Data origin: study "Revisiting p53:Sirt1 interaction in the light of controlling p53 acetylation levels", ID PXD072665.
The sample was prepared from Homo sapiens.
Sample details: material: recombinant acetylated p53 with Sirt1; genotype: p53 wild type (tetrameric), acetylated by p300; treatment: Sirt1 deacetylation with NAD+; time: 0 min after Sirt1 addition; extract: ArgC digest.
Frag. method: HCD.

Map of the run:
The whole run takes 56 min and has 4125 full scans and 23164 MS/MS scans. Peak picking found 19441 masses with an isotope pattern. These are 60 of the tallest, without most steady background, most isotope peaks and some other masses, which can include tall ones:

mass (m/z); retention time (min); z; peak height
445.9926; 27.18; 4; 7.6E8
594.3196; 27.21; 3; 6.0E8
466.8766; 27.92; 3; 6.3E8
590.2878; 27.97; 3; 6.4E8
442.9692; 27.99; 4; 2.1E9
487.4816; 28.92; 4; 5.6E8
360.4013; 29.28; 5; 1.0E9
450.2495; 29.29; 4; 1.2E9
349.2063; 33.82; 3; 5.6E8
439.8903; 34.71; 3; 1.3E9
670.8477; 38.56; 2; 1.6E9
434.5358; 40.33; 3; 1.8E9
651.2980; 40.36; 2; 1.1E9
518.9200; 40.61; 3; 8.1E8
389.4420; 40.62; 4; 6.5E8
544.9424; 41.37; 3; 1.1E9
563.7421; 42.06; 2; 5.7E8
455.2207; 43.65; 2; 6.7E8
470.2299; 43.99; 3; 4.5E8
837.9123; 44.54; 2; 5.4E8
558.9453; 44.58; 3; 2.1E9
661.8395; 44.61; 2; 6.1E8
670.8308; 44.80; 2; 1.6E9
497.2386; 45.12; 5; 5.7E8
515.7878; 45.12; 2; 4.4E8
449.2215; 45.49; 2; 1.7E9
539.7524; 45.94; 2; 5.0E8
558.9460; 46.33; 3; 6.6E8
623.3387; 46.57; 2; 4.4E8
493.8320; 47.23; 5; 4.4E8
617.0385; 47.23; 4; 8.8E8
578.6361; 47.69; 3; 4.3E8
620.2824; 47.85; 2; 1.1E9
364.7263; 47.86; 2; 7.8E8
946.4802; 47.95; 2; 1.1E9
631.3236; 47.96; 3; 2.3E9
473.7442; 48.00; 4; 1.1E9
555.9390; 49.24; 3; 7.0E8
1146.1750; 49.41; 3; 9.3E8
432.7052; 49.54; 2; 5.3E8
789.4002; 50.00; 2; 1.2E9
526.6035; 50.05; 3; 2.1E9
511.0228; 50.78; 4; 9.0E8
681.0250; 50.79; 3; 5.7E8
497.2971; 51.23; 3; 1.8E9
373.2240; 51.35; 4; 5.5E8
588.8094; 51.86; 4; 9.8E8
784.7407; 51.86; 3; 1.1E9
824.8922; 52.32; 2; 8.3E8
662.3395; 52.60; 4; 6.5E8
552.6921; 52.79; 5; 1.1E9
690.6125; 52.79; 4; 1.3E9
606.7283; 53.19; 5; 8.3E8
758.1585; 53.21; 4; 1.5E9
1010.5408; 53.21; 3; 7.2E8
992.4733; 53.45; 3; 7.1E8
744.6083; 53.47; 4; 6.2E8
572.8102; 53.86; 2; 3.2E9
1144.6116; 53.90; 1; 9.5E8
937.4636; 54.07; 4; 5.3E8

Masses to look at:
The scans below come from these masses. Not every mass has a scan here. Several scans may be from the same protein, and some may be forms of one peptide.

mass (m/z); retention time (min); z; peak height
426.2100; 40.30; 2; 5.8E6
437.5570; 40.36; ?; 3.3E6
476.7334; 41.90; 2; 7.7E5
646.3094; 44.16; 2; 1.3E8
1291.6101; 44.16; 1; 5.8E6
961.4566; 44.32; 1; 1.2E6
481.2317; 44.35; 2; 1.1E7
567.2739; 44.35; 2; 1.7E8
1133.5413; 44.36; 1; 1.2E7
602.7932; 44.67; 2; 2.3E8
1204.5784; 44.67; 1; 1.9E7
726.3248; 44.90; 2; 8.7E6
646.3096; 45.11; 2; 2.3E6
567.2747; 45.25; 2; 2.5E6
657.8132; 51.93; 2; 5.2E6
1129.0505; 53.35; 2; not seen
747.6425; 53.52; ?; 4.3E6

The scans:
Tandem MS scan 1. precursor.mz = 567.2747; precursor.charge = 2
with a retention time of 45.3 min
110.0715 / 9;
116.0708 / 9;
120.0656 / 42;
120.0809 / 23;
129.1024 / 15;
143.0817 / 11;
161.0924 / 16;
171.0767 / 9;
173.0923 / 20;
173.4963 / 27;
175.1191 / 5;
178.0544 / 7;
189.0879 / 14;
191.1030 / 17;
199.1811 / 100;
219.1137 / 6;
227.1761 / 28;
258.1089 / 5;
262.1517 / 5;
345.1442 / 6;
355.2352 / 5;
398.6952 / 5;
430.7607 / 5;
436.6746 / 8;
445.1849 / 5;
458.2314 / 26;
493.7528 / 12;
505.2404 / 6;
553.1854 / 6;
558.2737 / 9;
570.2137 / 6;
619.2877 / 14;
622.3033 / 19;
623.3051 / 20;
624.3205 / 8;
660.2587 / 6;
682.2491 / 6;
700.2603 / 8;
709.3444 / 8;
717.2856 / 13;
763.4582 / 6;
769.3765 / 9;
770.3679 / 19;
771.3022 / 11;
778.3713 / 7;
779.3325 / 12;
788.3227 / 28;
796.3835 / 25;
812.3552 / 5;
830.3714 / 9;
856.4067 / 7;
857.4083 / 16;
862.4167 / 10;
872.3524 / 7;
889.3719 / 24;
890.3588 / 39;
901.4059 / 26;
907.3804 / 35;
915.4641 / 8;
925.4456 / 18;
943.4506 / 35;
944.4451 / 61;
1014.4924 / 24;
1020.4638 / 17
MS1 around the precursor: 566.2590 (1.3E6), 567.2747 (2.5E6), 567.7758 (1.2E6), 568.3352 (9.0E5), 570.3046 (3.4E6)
Fragment assignments: 120.0656: y1+ +T | 191.1030: y2+ +A | 619.2877: y6+ | 907.3804: y8+ +QC(cam) | 1020.4638: y9+ +I | 227.1761: b2+ +II | 355.2352: b3+ +Q | 709.3444: b6+ +C(cam)HG | 796.3835: b7+ +S | 398.6952: b7++ | 943.4506: b8+ +F | 1014.4924: b9+ +A | 173.0923: y2-H2O+ | 889.3719: y8-H2O+ | 890.3588: y8-NH3+ | 445.1849: y8-H2O++ | 778.3713: b7-H2O+ | 925.4456: b8-H2O+ | 199.1811: a2+ | 558.2737: precursor-H2O++ | 219.1137: internal FA | 110.0715: imm H | 120.0809: imm F
Proposed peptides:
1. IIQC(cam)HGSFAT (almost certain)
From: NAD-dependent protein deacetylase sirtuin-1 (SIRT1, Q96EB6)

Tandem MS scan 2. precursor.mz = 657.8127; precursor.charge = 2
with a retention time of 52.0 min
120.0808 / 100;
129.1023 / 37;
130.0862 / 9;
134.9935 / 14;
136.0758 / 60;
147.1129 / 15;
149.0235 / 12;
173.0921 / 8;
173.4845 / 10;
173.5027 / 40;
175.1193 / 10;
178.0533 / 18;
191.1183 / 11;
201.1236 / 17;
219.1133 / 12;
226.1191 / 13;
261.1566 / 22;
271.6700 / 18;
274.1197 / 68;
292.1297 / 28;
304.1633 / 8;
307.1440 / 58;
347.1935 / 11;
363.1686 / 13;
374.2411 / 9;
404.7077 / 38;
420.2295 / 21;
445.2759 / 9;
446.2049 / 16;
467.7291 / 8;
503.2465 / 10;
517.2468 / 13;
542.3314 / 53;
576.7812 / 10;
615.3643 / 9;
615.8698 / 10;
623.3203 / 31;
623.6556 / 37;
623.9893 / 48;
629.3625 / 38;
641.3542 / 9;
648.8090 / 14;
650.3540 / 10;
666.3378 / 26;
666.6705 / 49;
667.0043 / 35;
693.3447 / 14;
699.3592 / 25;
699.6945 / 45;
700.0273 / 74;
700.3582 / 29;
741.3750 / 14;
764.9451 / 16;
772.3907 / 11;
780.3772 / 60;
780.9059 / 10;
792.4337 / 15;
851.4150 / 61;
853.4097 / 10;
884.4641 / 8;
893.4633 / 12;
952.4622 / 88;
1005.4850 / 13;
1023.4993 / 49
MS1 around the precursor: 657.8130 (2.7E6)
Fragment assignments: 147.1129: y1+ +K | 307.1440: y2+ +C(cam) | 420.2295: y3+ +I | 693.3447: y5+ +C(cam)L | 780.3772: y6+ +S | 851.4150: y7+ +A | 952.4622: y8+ +T | 1023.4993: y9+ +A | 292.1297: b3+ +GSF | 363.1686: b4+ +A | 129.1023: y1-H2O+ | 130.0862: y1-NH3+ | 467.7291: y8-H2O++ | 1005.4850: y9-H2O+ | 503.2465: y9-H2O++ | 576.7812: y10-H2O++ | 274.1197: b3-H2O+ | 446.2049: b5-H2O+ | 517.2468: b6-H2O+ | 648.8090: precursor-H2O++ | 173.0921: internal AT | 191.1183: internal FA-CO | 219.1133: internal FA | 120.0808: imm F
Proposed peptides:
1. GSFATASC(cam)LIC(cam)K (almost certain)
From: NAD-dependent protein deacetylase sirtuin-1 (SIRT1, Q96EB6)

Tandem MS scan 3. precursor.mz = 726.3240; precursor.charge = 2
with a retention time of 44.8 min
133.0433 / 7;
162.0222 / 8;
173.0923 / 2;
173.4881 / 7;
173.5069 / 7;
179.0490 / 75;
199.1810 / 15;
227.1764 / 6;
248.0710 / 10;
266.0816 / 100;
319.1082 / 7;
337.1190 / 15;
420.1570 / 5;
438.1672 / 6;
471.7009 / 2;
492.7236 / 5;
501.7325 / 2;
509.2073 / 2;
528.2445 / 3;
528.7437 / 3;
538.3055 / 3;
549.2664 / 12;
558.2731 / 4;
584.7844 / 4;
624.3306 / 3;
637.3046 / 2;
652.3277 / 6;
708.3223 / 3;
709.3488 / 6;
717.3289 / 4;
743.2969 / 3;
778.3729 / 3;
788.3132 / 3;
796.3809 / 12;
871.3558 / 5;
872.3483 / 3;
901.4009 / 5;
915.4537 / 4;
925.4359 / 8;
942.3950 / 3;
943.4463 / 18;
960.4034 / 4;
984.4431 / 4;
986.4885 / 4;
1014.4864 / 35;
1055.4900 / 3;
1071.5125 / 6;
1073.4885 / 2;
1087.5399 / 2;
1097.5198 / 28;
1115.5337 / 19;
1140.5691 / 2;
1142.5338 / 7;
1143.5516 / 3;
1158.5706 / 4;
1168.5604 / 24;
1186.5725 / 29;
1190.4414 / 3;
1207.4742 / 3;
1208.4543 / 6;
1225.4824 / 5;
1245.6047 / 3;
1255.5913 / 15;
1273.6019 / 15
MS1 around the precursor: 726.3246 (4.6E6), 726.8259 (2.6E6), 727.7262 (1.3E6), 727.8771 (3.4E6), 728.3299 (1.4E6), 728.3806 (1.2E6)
Compared with scan 1, this peptide measures about 318.10 Da heavier. Recurring here: scan 1's b2+, b6+, b7+, b8+ and b9+. Moved by the same mass: scan 1's y1+ to 438.1672 (y4+ here), y2+ to 509.2073 (y5+ here), y8+ to 1225.4824 (y11+ here).
Fragment assignments: 179.0490: y1+ +C(cam) | 266.0816: y2+ +S | 337.1190: y3+ +A | 438.1672: y4+ +T | 509.2073: y5+ +A | 1225.4824: y11+ | 227.1764: b2+ +II | 652.3277: b5+ +QC(cam)H | 709.3488: b6+ +G | 796.3809: b7+ +S | 943.4463: b8+ +F | 1014.4864: b9+ +A | 1115.5337: b10+ +T | 558.2731: b10++ | 1186.5725: b11+ +A | 1273.6019: b12+ +S | 637.3046: b12++ | 248.0710: y2-H2O+ | 319.1082: y3-H2O+ | 420.1570: y4-H2O+ | 1207.4742: y11-H2O+ | 1208.4543: y11-NH3+ | 778.3729: b7-H2O+ | 925.4359: b8-H2O+ | 1097.5198: b10-H2O+ | 549.2664: b10-H2O++ | 1168.5604: b11-H2O+ | 584.7844: b11-H2O++ | 1255.5913: b12-H2O+ | 199.1810: a2+ | 624.3306: a5+ | 915.4537: a8+ | 986.4885: a9+ | 1087.5399: a10+ | 1158.5706: a11+ | 1245.6047: a12+ | 717.3289: precursor-H2O++ | 173.0923: internal AT | 133.0433: imm C(cam)
Proposed peptides:
1. IIQC(cam)HGSFATASC(cam) (almost certain)
From: NAD-dependent protein deacetylase sirtuin-1 (SIRT1, Q96EB6)

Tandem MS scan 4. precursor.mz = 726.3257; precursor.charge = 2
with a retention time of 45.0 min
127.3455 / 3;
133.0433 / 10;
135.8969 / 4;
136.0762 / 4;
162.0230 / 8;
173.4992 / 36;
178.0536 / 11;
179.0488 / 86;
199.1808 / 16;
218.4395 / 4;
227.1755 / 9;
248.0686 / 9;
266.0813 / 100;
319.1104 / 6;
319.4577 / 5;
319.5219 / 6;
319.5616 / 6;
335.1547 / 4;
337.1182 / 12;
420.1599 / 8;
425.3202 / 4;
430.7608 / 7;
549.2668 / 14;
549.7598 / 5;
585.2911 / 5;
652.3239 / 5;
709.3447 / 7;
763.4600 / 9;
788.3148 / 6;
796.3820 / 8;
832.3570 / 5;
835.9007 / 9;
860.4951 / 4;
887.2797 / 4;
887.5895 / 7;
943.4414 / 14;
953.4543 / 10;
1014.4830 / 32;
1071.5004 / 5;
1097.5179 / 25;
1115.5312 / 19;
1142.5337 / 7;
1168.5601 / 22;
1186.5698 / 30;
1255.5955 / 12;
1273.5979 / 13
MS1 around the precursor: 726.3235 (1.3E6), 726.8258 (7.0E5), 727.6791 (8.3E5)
Same precursor as scan 3 and at about the same time. The peaks in common include that scan's b8+, b9+, b10+, b11+, b12+, y1+, y2+ and y3+.
Fragment assignments: 179.0488: y1+ +C(cam) | 266.0813: y2+ +S | 337.1182: y3+ +A | 227.1755: b2+ +II | 652.3239: b5+ +QC(cam)H | 709.3447: b6+ +G | 796.3820: b7+ +S | 943.4414: b8+ +F | 1014.4830: b9+ +A | 1115.5312: b10+ +T | 1186.5698: b11+ +A | 1273.5979: b12+ +S | 248.0686: y2-H2O+ | 319.1104: y3-H2O+ | 420.1599: y4-H2O+ | 1097.5179: b10-H2O+ | 549.2668: b10-H2O++ | 549.7598: b10-NH3++ | 1168.5601: b11-H2O+ | 1255.5955: b12-H2O+ | 199.1808: a2+ | 133.0433: imm C(cam)
Proposed peptides:
1. IIQC(cam)HGSFATASC(cam) (almost certain)
From: NAD-dependent protein deacetylase sirtuin-1 (SIRT1, Q96EB6)

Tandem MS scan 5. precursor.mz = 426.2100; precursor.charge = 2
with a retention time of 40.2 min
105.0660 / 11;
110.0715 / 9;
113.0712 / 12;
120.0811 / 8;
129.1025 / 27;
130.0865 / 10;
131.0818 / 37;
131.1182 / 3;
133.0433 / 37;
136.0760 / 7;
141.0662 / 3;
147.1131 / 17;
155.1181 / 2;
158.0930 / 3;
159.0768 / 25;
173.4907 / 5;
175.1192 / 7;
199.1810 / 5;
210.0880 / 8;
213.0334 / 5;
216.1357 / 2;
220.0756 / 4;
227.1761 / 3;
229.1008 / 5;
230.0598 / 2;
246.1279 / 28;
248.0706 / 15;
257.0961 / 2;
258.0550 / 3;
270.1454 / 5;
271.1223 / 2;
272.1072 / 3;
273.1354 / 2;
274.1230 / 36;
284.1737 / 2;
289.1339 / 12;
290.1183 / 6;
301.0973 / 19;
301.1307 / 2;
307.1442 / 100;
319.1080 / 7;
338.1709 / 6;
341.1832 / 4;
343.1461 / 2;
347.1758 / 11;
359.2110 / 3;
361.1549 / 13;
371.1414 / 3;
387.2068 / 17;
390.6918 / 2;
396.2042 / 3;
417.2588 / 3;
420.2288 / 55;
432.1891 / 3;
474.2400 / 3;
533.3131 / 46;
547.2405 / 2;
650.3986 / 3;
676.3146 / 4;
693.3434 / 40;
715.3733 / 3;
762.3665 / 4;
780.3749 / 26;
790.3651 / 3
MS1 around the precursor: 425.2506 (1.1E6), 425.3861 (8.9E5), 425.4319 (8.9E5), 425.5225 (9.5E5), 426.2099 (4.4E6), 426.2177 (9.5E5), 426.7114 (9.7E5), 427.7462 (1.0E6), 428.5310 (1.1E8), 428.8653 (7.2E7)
Relative to scan 2, this peptide measures about 463.21 Da lighter. The peaks in common include that scan's y1+, y2+, y3+, y5+ and y6+.
Fragment assignments: 147.1131: y1+ +K | 307.1442: y2+ +C(cam) | 420.2288: y3+ +I | 533.3131: y4+ +L | 693.3434: y5+ +C(cam) | 347.1758: y5++ | 780.3749: y6+ +S | 390.6918: y6++ | 159.0768: b2+ +AS | 319.1080: b3+ +C(cam) | 432.1891: b4+ +L | 129.1025: y1-H2O+ | 130.0865: y1-NH3+ | 289.1339: y2-H2O+ | 290.1183: y2-NH3+ | 676.3146: y5-NH3+ | 762.3665: y6-H2O+ | 141.0662: b2-H2O+ | 301.0973: b3-H2O+ | 131.0818: a2+ | 199.1810: internal LI-CO | 220.0756: internal SC(cam)-CO | 227.1761: internal LI | 230.0598: internal SC(cam)-H2O | 246.1279: internal C(cam)L-CO | 248.0706: internal SC(cam) | 274.1230: internal C(cam)L | 343.1461: internal SC(cam)L-H2O | 361.1549: internal SC(cam)L | 387.2068: internal C(cam)LI | 474.2400: internal SC(cam)LI | 547.2405: internal C(cam)LIC(cam) | 133.0433: imm C(cam)
Proposed peptides:
1. ASC(cam)LIC(cam)K (almost certain)
From: NAD-dependent protein deacetylase sirtuin-1 (SIRT1, Q96EB6)

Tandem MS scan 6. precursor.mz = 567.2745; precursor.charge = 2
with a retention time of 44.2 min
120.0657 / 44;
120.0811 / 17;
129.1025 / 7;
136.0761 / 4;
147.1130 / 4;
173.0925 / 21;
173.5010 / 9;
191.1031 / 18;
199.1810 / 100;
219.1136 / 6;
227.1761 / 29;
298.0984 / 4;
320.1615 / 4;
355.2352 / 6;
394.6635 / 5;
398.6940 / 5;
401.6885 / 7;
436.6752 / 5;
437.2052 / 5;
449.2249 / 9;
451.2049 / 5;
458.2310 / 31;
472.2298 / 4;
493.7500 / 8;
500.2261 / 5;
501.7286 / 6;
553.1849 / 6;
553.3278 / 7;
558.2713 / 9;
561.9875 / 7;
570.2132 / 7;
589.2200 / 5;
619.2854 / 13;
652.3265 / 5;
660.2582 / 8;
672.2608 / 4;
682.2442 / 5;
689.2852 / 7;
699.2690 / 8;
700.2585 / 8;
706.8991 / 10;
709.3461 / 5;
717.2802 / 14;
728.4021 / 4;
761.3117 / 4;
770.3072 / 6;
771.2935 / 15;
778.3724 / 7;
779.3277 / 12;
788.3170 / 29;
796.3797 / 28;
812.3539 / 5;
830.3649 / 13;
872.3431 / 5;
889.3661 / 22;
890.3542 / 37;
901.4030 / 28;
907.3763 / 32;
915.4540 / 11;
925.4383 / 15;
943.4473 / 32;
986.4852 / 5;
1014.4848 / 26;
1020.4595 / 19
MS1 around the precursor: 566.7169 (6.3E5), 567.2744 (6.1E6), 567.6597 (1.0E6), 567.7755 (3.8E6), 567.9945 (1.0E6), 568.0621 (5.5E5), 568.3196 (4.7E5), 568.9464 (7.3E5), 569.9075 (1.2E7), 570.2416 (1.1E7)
The same precursor as scan 1. Recurring here: scan 1's b7++, b8+, b9+, y1+, y2+, y6+, y8+ and y9+.
Fragment assignments: 120.0657: y1+ +T | 191.1031: y2+ +A | 619.2854: y6+ | 907.3763: y8+ +QC(cam) | 1020.4595: y9+ +I | 227.1761: b2+ +II | 355.2352: b3+ +Q | 652.3265: b5+ +C(cam)H | 709.3461: b6+ +G | 796.3797: b7+ +S | 398.6940: b7++ | 943.4473: b8+ +F | 472.2298: b8++ | 1014.4848: b9+ +A | 173.0925: y2-H2O+ | 320.1615: y3-H2O+ | 761.3117: y7-H2O+ | 889.3661: y8-H2O+ | 890.3542: y8-NH3+ | 501.7286: y9-H2O++ | 778.3724: b7-H2O+ | 925.4383: b8-H2O+ | 199.1810: a2+ | 915.4540: a8+ | 986.4852: a9+ | 558.2713: precursor-H2O++ | 219.1136: internal FA | 298.0984: internal C(cam)H | 120.0811: imm F
Proposed peptides:
1. IIQC(cam)HGSFAT (almost certain)
From: NAD-dependent protein deacetylase sirtuin-1 (SIRT1, Q96EB6)

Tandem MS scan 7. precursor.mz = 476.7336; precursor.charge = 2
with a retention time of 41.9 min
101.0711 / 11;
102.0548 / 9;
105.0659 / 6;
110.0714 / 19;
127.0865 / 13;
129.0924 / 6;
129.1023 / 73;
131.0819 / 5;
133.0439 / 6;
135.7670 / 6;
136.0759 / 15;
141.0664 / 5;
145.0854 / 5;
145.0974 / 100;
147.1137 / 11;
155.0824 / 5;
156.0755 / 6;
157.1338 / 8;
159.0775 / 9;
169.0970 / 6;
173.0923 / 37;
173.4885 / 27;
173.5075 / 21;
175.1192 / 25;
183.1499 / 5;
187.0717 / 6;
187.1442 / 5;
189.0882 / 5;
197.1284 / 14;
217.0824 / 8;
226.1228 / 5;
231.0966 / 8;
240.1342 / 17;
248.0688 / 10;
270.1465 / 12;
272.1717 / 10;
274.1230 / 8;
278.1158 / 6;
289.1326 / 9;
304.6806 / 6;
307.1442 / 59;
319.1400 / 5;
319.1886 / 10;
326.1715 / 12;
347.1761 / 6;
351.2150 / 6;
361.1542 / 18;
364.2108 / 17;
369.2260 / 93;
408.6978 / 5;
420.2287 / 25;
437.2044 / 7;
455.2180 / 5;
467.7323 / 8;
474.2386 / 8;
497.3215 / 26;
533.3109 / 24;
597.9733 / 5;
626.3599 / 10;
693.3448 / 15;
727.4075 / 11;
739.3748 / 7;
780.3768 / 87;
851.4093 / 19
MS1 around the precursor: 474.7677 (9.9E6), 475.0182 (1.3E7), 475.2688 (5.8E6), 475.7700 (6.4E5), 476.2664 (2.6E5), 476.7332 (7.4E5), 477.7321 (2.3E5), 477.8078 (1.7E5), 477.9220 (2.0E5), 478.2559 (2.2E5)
Relative to scan 5, the neutral mass is about 101.05 Da heavier. Recurring here: that scan's y1+, y2+, y3+, y4+, y5+, y5++ and y6+.
Fragment assignments: 147.1137: y1+ +K | 307.1442: y2+ +C(cam) | 420.2287: y3+ +I | 533.3109: y4+ +L | 693.3448: y5+ +C(cam) | 347.1761: y5++ | 780.3768: y6+ +S | 851.4093: y7+ +A | 173.0923: b2+ +TA | 129.1023: y1-H2O+ | 289.1326: y2-H2O+ | 155.0824: b2-H2O+ | 145.0974: a2+ | 467.7323: precursor-H2O++ | 361.1542: internal SC(cam)L | 474.2386: internal SC(cam)LI | 133.0439: imm C(cam)
Proposed peptides:
1. TASC(cam)LIC(cam)K (almost certain)
From: NAD-dependent protein deacetylase sirtuin-1 (SIRT1, Q96EB6)

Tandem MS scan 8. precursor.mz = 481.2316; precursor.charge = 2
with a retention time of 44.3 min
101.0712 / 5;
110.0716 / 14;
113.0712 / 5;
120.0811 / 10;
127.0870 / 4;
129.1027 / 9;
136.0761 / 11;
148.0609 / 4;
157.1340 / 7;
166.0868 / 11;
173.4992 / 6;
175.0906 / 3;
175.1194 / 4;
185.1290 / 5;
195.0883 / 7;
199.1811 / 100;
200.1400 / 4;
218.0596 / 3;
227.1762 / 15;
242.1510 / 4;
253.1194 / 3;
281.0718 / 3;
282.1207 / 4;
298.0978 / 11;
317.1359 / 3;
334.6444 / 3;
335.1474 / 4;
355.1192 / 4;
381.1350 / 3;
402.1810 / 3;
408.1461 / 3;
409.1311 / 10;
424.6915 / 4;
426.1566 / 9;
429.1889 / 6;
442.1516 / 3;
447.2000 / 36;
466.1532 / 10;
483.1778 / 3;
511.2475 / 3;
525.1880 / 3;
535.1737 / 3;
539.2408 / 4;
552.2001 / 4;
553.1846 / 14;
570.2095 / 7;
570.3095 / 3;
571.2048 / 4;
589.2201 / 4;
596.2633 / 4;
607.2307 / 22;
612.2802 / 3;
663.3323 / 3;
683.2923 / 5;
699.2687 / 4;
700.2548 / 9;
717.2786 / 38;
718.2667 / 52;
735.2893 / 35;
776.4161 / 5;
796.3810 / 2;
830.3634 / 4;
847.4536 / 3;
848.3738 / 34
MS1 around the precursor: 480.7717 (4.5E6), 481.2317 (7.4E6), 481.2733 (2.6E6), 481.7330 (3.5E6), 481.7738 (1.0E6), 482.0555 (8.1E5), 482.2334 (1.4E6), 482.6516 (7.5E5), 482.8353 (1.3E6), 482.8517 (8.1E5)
Compared with scan 6, this peptide measures about 172.09 Da lighter. The two peak together, so the shorter may have broken off the longer in the ion source. Shared peaks include that scan's b2+ and b7+. Shifted by that mass: that scan's y6+ to 447.2000 (y4+ here), y8+ to 735.2893 (y6+ here), y9+ to 848.3738 (y7+ here).
Fragment assignments: 166.0868: y1+ +F | 253.1194: y2+ +S | 447.2000: y4+ +HG | 607.2307: y5+ +C(cam) | 735.2893: y6+ +Q | 848.3738: y7+ +I | 424.6915: y7++ | 227.1762: b2+ +II | 796.3810: b7+ | 429.1889: y4-H2O+ | 589.2201: y5-H2O+ | 717.2786: y6-H2O+ | 718.2667: y6-NH3+ | 830.3634: y7-H2O+ | 199.1811: a2+ | 195.0883: internal HG | 242.1510: internal IQ | 282.1207: internal HGS | 298.0978: internal C(cam)H | 355.1192: internal C(cam)HG | 402.1810: internal IQC(cam) | 426.1566: internal QC(cam)H | 442.1516: internal C(cam)HGS | 483.1778: internal QC(cam)HG | 539.2408: internal IQC(cam)H | 101.0712: imm Q | 110.0716: imm H | 120.0811: imm F
Proposed peptides:
1. IIQC(cam)HGSF (almost certain)
From: NAD-dependent protein deacetylase sirtuin-1 (SIRT1, Q96EB6)

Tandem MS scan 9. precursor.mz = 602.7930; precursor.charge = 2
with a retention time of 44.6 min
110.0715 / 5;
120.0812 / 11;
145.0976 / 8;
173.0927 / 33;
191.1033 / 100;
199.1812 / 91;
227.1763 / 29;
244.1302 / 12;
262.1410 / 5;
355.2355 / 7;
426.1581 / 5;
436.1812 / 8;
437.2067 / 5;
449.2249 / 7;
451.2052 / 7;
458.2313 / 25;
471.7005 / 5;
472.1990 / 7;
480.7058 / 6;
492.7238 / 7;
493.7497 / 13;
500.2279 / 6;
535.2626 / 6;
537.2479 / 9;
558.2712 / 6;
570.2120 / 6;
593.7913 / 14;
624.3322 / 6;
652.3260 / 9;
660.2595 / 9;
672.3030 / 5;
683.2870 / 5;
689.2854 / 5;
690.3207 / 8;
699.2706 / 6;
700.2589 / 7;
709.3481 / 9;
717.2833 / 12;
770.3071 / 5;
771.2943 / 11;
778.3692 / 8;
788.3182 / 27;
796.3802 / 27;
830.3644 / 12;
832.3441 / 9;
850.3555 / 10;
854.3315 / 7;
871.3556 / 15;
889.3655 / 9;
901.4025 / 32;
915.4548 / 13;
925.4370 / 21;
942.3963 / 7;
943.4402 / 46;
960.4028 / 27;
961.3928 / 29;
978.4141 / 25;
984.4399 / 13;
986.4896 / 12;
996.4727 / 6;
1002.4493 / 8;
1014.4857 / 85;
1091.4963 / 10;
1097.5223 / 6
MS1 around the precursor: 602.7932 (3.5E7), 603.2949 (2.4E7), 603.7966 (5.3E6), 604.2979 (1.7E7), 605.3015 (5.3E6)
Relative to scan 1, the neutral mass is about 71.04 Da heavier. The peaks in common include scan 1's b2+, b3+, b6+, b7+, b8+ and b9+. Shifted by that mass: scan 1's y1+ to 191.1033 (y2+ here), y2+ to 262.1410 (y3+ here), y6+ to 690.3207 (y7+ here), y8+ to 978.4141 (y9+ here), y9+ to 1091.4963 (y10+ here).
Fragment assignments: 191.1033: y2+ +TA | 262.1410: y3+ +A | 690.3207: y7+ | 850.3555: y8+ +C(cam) | 978.4141: y9+ +Q | 1091.4963: y10+ +I | 227.1763: b2+ +II | 355.2355: b3+ +Q | 652.3260: b5+ +C(cam)H | 709.3481: b6+ +G | 796.3802: b7+ +S | 943.4402: b8+ +F | 1014.4857: b9+ +A | 558.2712: b10++ +T | 173.0927: y2-H2O+ | 244.1302: y3-H2O+ | 832.3441: y8-H2O+ | 960.4028: y9-H2O+ | 961.3928: y9-NH3+ | 480.7058: y9-H2O++ | 537.2479: y10-H2O++ | 778.3692: b7-H2O+ | 925.4370: b8-H2O+ | 996.4727: b9-H2O+ | 1097.5223: b10-H2O+ | 199.1812: a2+ | 624.3322: a5+ | 915.4548: a8+ | 986.4896: a9+ | 593.7913: precursor-H2O++ | 426.1581: internal QC(cam)H | 110.0715: imm H | 120.0812: imm F
Proposed peptides:
1. IIQC(cam)HGSFATA (almost certain)
From: NAD-dependent protein deacetylase sirtuin-1 (SIRT1, Q96EB6)

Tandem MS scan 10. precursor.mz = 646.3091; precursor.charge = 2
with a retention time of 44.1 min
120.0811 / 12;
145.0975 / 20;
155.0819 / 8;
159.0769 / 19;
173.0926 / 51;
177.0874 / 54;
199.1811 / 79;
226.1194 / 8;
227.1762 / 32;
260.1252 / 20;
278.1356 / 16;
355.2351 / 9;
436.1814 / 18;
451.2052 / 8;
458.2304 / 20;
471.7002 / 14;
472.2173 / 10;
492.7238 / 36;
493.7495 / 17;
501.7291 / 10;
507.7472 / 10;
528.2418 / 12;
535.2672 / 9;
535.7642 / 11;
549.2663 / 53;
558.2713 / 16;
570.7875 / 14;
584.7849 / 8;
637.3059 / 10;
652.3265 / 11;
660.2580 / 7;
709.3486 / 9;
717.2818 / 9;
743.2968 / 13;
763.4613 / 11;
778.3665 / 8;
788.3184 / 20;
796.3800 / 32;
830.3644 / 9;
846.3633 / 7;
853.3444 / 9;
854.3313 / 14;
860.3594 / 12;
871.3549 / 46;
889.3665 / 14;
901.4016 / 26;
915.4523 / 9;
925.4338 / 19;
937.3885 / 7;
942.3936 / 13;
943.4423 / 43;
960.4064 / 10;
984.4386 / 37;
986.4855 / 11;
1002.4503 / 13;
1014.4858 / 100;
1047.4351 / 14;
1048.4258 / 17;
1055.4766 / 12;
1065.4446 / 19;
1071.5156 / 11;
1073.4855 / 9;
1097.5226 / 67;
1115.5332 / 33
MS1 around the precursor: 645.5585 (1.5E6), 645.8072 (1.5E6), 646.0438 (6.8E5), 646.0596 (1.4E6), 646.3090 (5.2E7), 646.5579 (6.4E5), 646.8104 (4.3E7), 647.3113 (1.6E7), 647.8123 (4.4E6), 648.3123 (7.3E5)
Against scan 9, the neutral mass is about 87.03 Da heavier. The peaks in common include that scan's b2+, b3+, b5+, b6+, b7+, b8+, b9+ and b10++. Moved by the same mass: scan 9's y2+ to 278.1356 (y3+ here), y8+ to 937.3885 (y9+ here), y9+ to 1065.4446 (y10+ here).
Fragment assignments: 177.0874: y2+ +AS | 278.1356: y3+ +T | 937.3885: y9+ | 1065.4446: y10+ +Q | 227.1762: b2+ +II | 355.2351: b3+ +Q | 652.3265: b5+ +C(cam)H | 709.3486: b6+ +G | 796.3800: b7+ +S | 943.4423: b8+ +F | 1014.4858: b9+ +A | 507.7472: b9++ | 1115.5332: b10+ +T | 558.2713: b10++ | 159.0769: y2-H2O+ | 260.1252: y3-H2O+ | 1047.4351: y10-H2O+ | 1048.4258: y10-NH3+ | 778.3665: b7-H2O+ | 925.4338: b8-H2O+ | 1097.5226: b10-H2O+ | 549.2663: b10-H2O++ | 584.7849: b11-H2O++ | 199.1811: a2+ | 915.4523: a8+ | 986.4855: a9+ | 637.3059: precursor-H2O++ | 145.0975: internal AT-CO | 155.0819: internal AT-H2O | 173.0926: internal AT | 120.0811: imm F
Proposed peptides:
1. IIQC(cam)HGSFATAS (almost certain)
From: NAD-dependent protein deacetylase sirtuin-1 (SIRT1, Q96EB6)

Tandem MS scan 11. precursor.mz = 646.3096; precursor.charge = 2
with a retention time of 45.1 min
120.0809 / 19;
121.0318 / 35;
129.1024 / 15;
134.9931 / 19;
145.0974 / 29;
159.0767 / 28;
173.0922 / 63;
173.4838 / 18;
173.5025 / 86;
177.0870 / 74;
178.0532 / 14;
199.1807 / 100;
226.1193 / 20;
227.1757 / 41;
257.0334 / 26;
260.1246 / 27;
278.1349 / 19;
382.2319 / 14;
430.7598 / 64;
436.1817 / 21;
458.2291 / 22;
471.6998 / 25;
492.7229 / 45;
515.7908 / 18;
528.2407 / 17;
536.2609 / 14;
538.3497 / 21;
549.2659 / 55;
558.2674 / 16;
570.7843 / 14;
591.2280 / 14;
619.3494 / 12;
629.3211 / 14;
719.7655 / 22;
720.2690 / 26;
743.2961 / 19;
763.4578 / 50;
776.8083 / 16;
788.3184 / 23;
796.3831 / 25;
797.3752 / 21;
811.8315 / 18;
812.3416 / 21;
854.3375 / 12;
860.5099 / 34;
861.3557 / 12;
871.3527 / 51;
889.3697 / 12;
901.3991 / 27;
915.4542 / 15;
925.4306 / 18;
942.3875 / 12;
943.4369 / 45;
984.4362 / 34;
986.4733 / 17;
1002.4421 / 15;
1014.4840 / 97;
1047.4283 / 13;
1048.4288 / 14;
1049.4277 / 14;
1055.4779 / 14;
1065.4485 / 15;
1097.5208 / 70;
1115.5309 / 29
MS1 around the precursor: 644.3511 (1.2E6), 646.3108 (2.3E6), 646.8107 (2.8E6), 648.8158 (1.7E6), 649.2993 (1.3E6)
Same precursor as scan 10. Shared peaks include scan 10's b2+, b7+, b9+, b10+, b10++, y2+, y3+ and y10+.
Fragment assignments: 177.0870: y2+ +AS | 278.1349: y3+ +T | 1065.4485: y10+ | 227.1757: b2+ +II | 796.3831: b7+ | 1014.4840: b9+ +FA | 1115.5309: b10+ +T | 558.2674: b10++ | 159.0767: y2-H2O+ | 260.1246: y3-H2O+ | 1047.4283: y10-H2O+ | 925.4306: b8-H2O+ | 1097.5208: b10-H2O+ | 549.2659: b10-H2O++ | 199.1807: a2+ | 120.0809: imm F | 1048.4288: y10-H2O+ iso1 | 1049.4277: y10-H2O+ iso2
Proposed peptides:
1. IIQC(cam)HGSFATAS (more likely than not)
From: NAD-dependent protein deacetylase sirtuin-1 (SIRT1, Q96EB6), if the peptide is right

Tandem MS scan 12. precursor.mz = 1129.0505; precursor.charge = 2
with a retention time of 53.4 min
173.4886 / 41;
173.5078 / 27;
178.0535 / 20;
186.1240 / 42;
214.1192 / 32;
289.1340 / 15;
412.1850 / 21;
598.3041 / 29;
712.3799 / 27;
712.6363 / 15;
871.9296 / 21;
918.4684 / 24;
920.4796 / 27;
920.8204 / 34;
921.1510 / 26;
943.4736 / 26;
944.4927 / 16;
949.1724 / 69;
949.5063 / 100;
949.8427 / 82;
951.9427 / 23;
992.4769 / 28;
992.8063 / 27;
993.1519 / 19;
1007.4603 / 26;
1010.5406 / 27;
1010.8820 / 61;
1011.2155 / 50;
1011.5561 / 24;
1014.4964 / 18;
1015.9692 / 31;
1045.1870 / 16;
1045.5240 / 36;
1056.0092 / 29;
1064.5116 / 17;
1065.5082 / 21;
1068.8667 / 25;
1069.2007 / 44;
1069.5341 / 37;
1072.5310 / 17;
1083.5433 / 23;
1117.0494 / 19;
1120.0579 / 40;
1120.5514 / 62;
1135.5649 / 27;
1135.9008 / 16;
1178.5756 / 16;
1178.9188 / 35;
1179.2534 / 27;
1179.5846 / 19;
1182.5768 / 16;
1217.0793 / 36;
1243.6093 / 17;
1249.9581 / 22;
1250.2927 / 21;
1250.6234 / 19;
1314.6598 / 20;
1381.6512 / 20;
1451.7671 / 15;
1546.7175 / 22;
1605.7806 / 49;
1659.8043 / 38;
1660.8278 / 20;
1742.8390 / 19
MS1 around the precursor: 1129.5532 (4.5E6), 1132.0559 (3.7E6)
Relative to scan 3, this peptide measures about 805.45 Da heavier. Recurring here: that scan's b9+. Moved by the same mass: that scan's y4+ to 1243.6093 (y10+ here), y5+ to 1314.6598 (y11+ here).
Fragment assignments: 598.3041: y4+ | 1243.6093: y10+ | 1314.6598: y11+ +A | 1605.7806: y14+ +GSF | 1742.8390: y15+ +H | 871.9296: y15++ | 951.9427: y16++ +C(cam) | 1015.9692: y17++ +Q | 1014.4964: b9+ | 1546.7175: b14+ | 1659.8043: b15+ +I | 1056.0092: b18++ +C(cam)KY | 1007.4603: y17-NH3++ | 1120.0579: precursor-H2O++ | 1120.5514: precursor-NH3++
Proposed peptides:
1. IIQC(cam)HGSFATASC(cam)LIC(cam)KYK (almost certain)
From: NAD-dependent protein deacetylase sirtuin-1 (SIRT1, Q96EB6)

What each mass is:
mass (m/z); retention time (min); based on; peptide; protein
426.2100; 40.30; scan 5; ASC(cam)LIC(cam)K; SIRT1
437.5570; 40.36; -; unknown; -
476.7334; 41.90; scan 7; TASC(cam)LIC(cam)K; SIRT1
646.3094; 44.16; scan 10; IIQC(cam)HGSFATAS; SIRT1
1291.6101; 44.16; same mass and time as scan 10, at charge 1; IIQC(cam)HGSFATAS; SIRT1
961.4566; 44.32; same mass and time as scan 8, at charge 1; IIQC(cam)HGSF; SIRT1
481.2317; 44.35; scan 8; IIQC(cam)HGSF; SIRT1
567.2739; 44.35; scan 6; IIQC(cam)HGSFAT; SIRT1
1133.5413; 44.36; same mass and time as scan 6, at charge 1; IIQC(cam)HGSFAT; SIRT1
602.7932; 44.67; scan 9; IIQC(cam)HGSFATA; SIRT1
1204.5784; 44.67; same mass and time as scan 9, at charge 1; IIQC(cam)HGSFATA; SIRT1
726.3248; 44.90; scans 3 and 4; IIQC(cam)HGSFATASC(cam); SIRT1
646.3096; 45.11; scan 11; IIQC(cam)HGSFATAS (uncertain); SIRT1, if the peptide is right
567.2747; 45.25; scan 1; IIQC(cam)HGSFAT; SIRT1
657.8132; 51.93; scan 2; GSFATASC(cam)LIC(cam)K; SIRT1
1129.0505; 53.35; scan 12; IIQC(cam)HGSFATASC(cam)LIC(cam)KYK; SIRT1
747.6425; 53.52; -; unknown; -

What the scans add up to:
- Scans 1, 2, 3, 4, 5, 6, 7, 8, 9, 10 and 12: 9 peptides of NAD-dependent protein deacetylase sirtuin-1 (SIRT1, Q96EB6). These scans cover residues 359-377 of its 747 residues. Scan 11 may belong here too.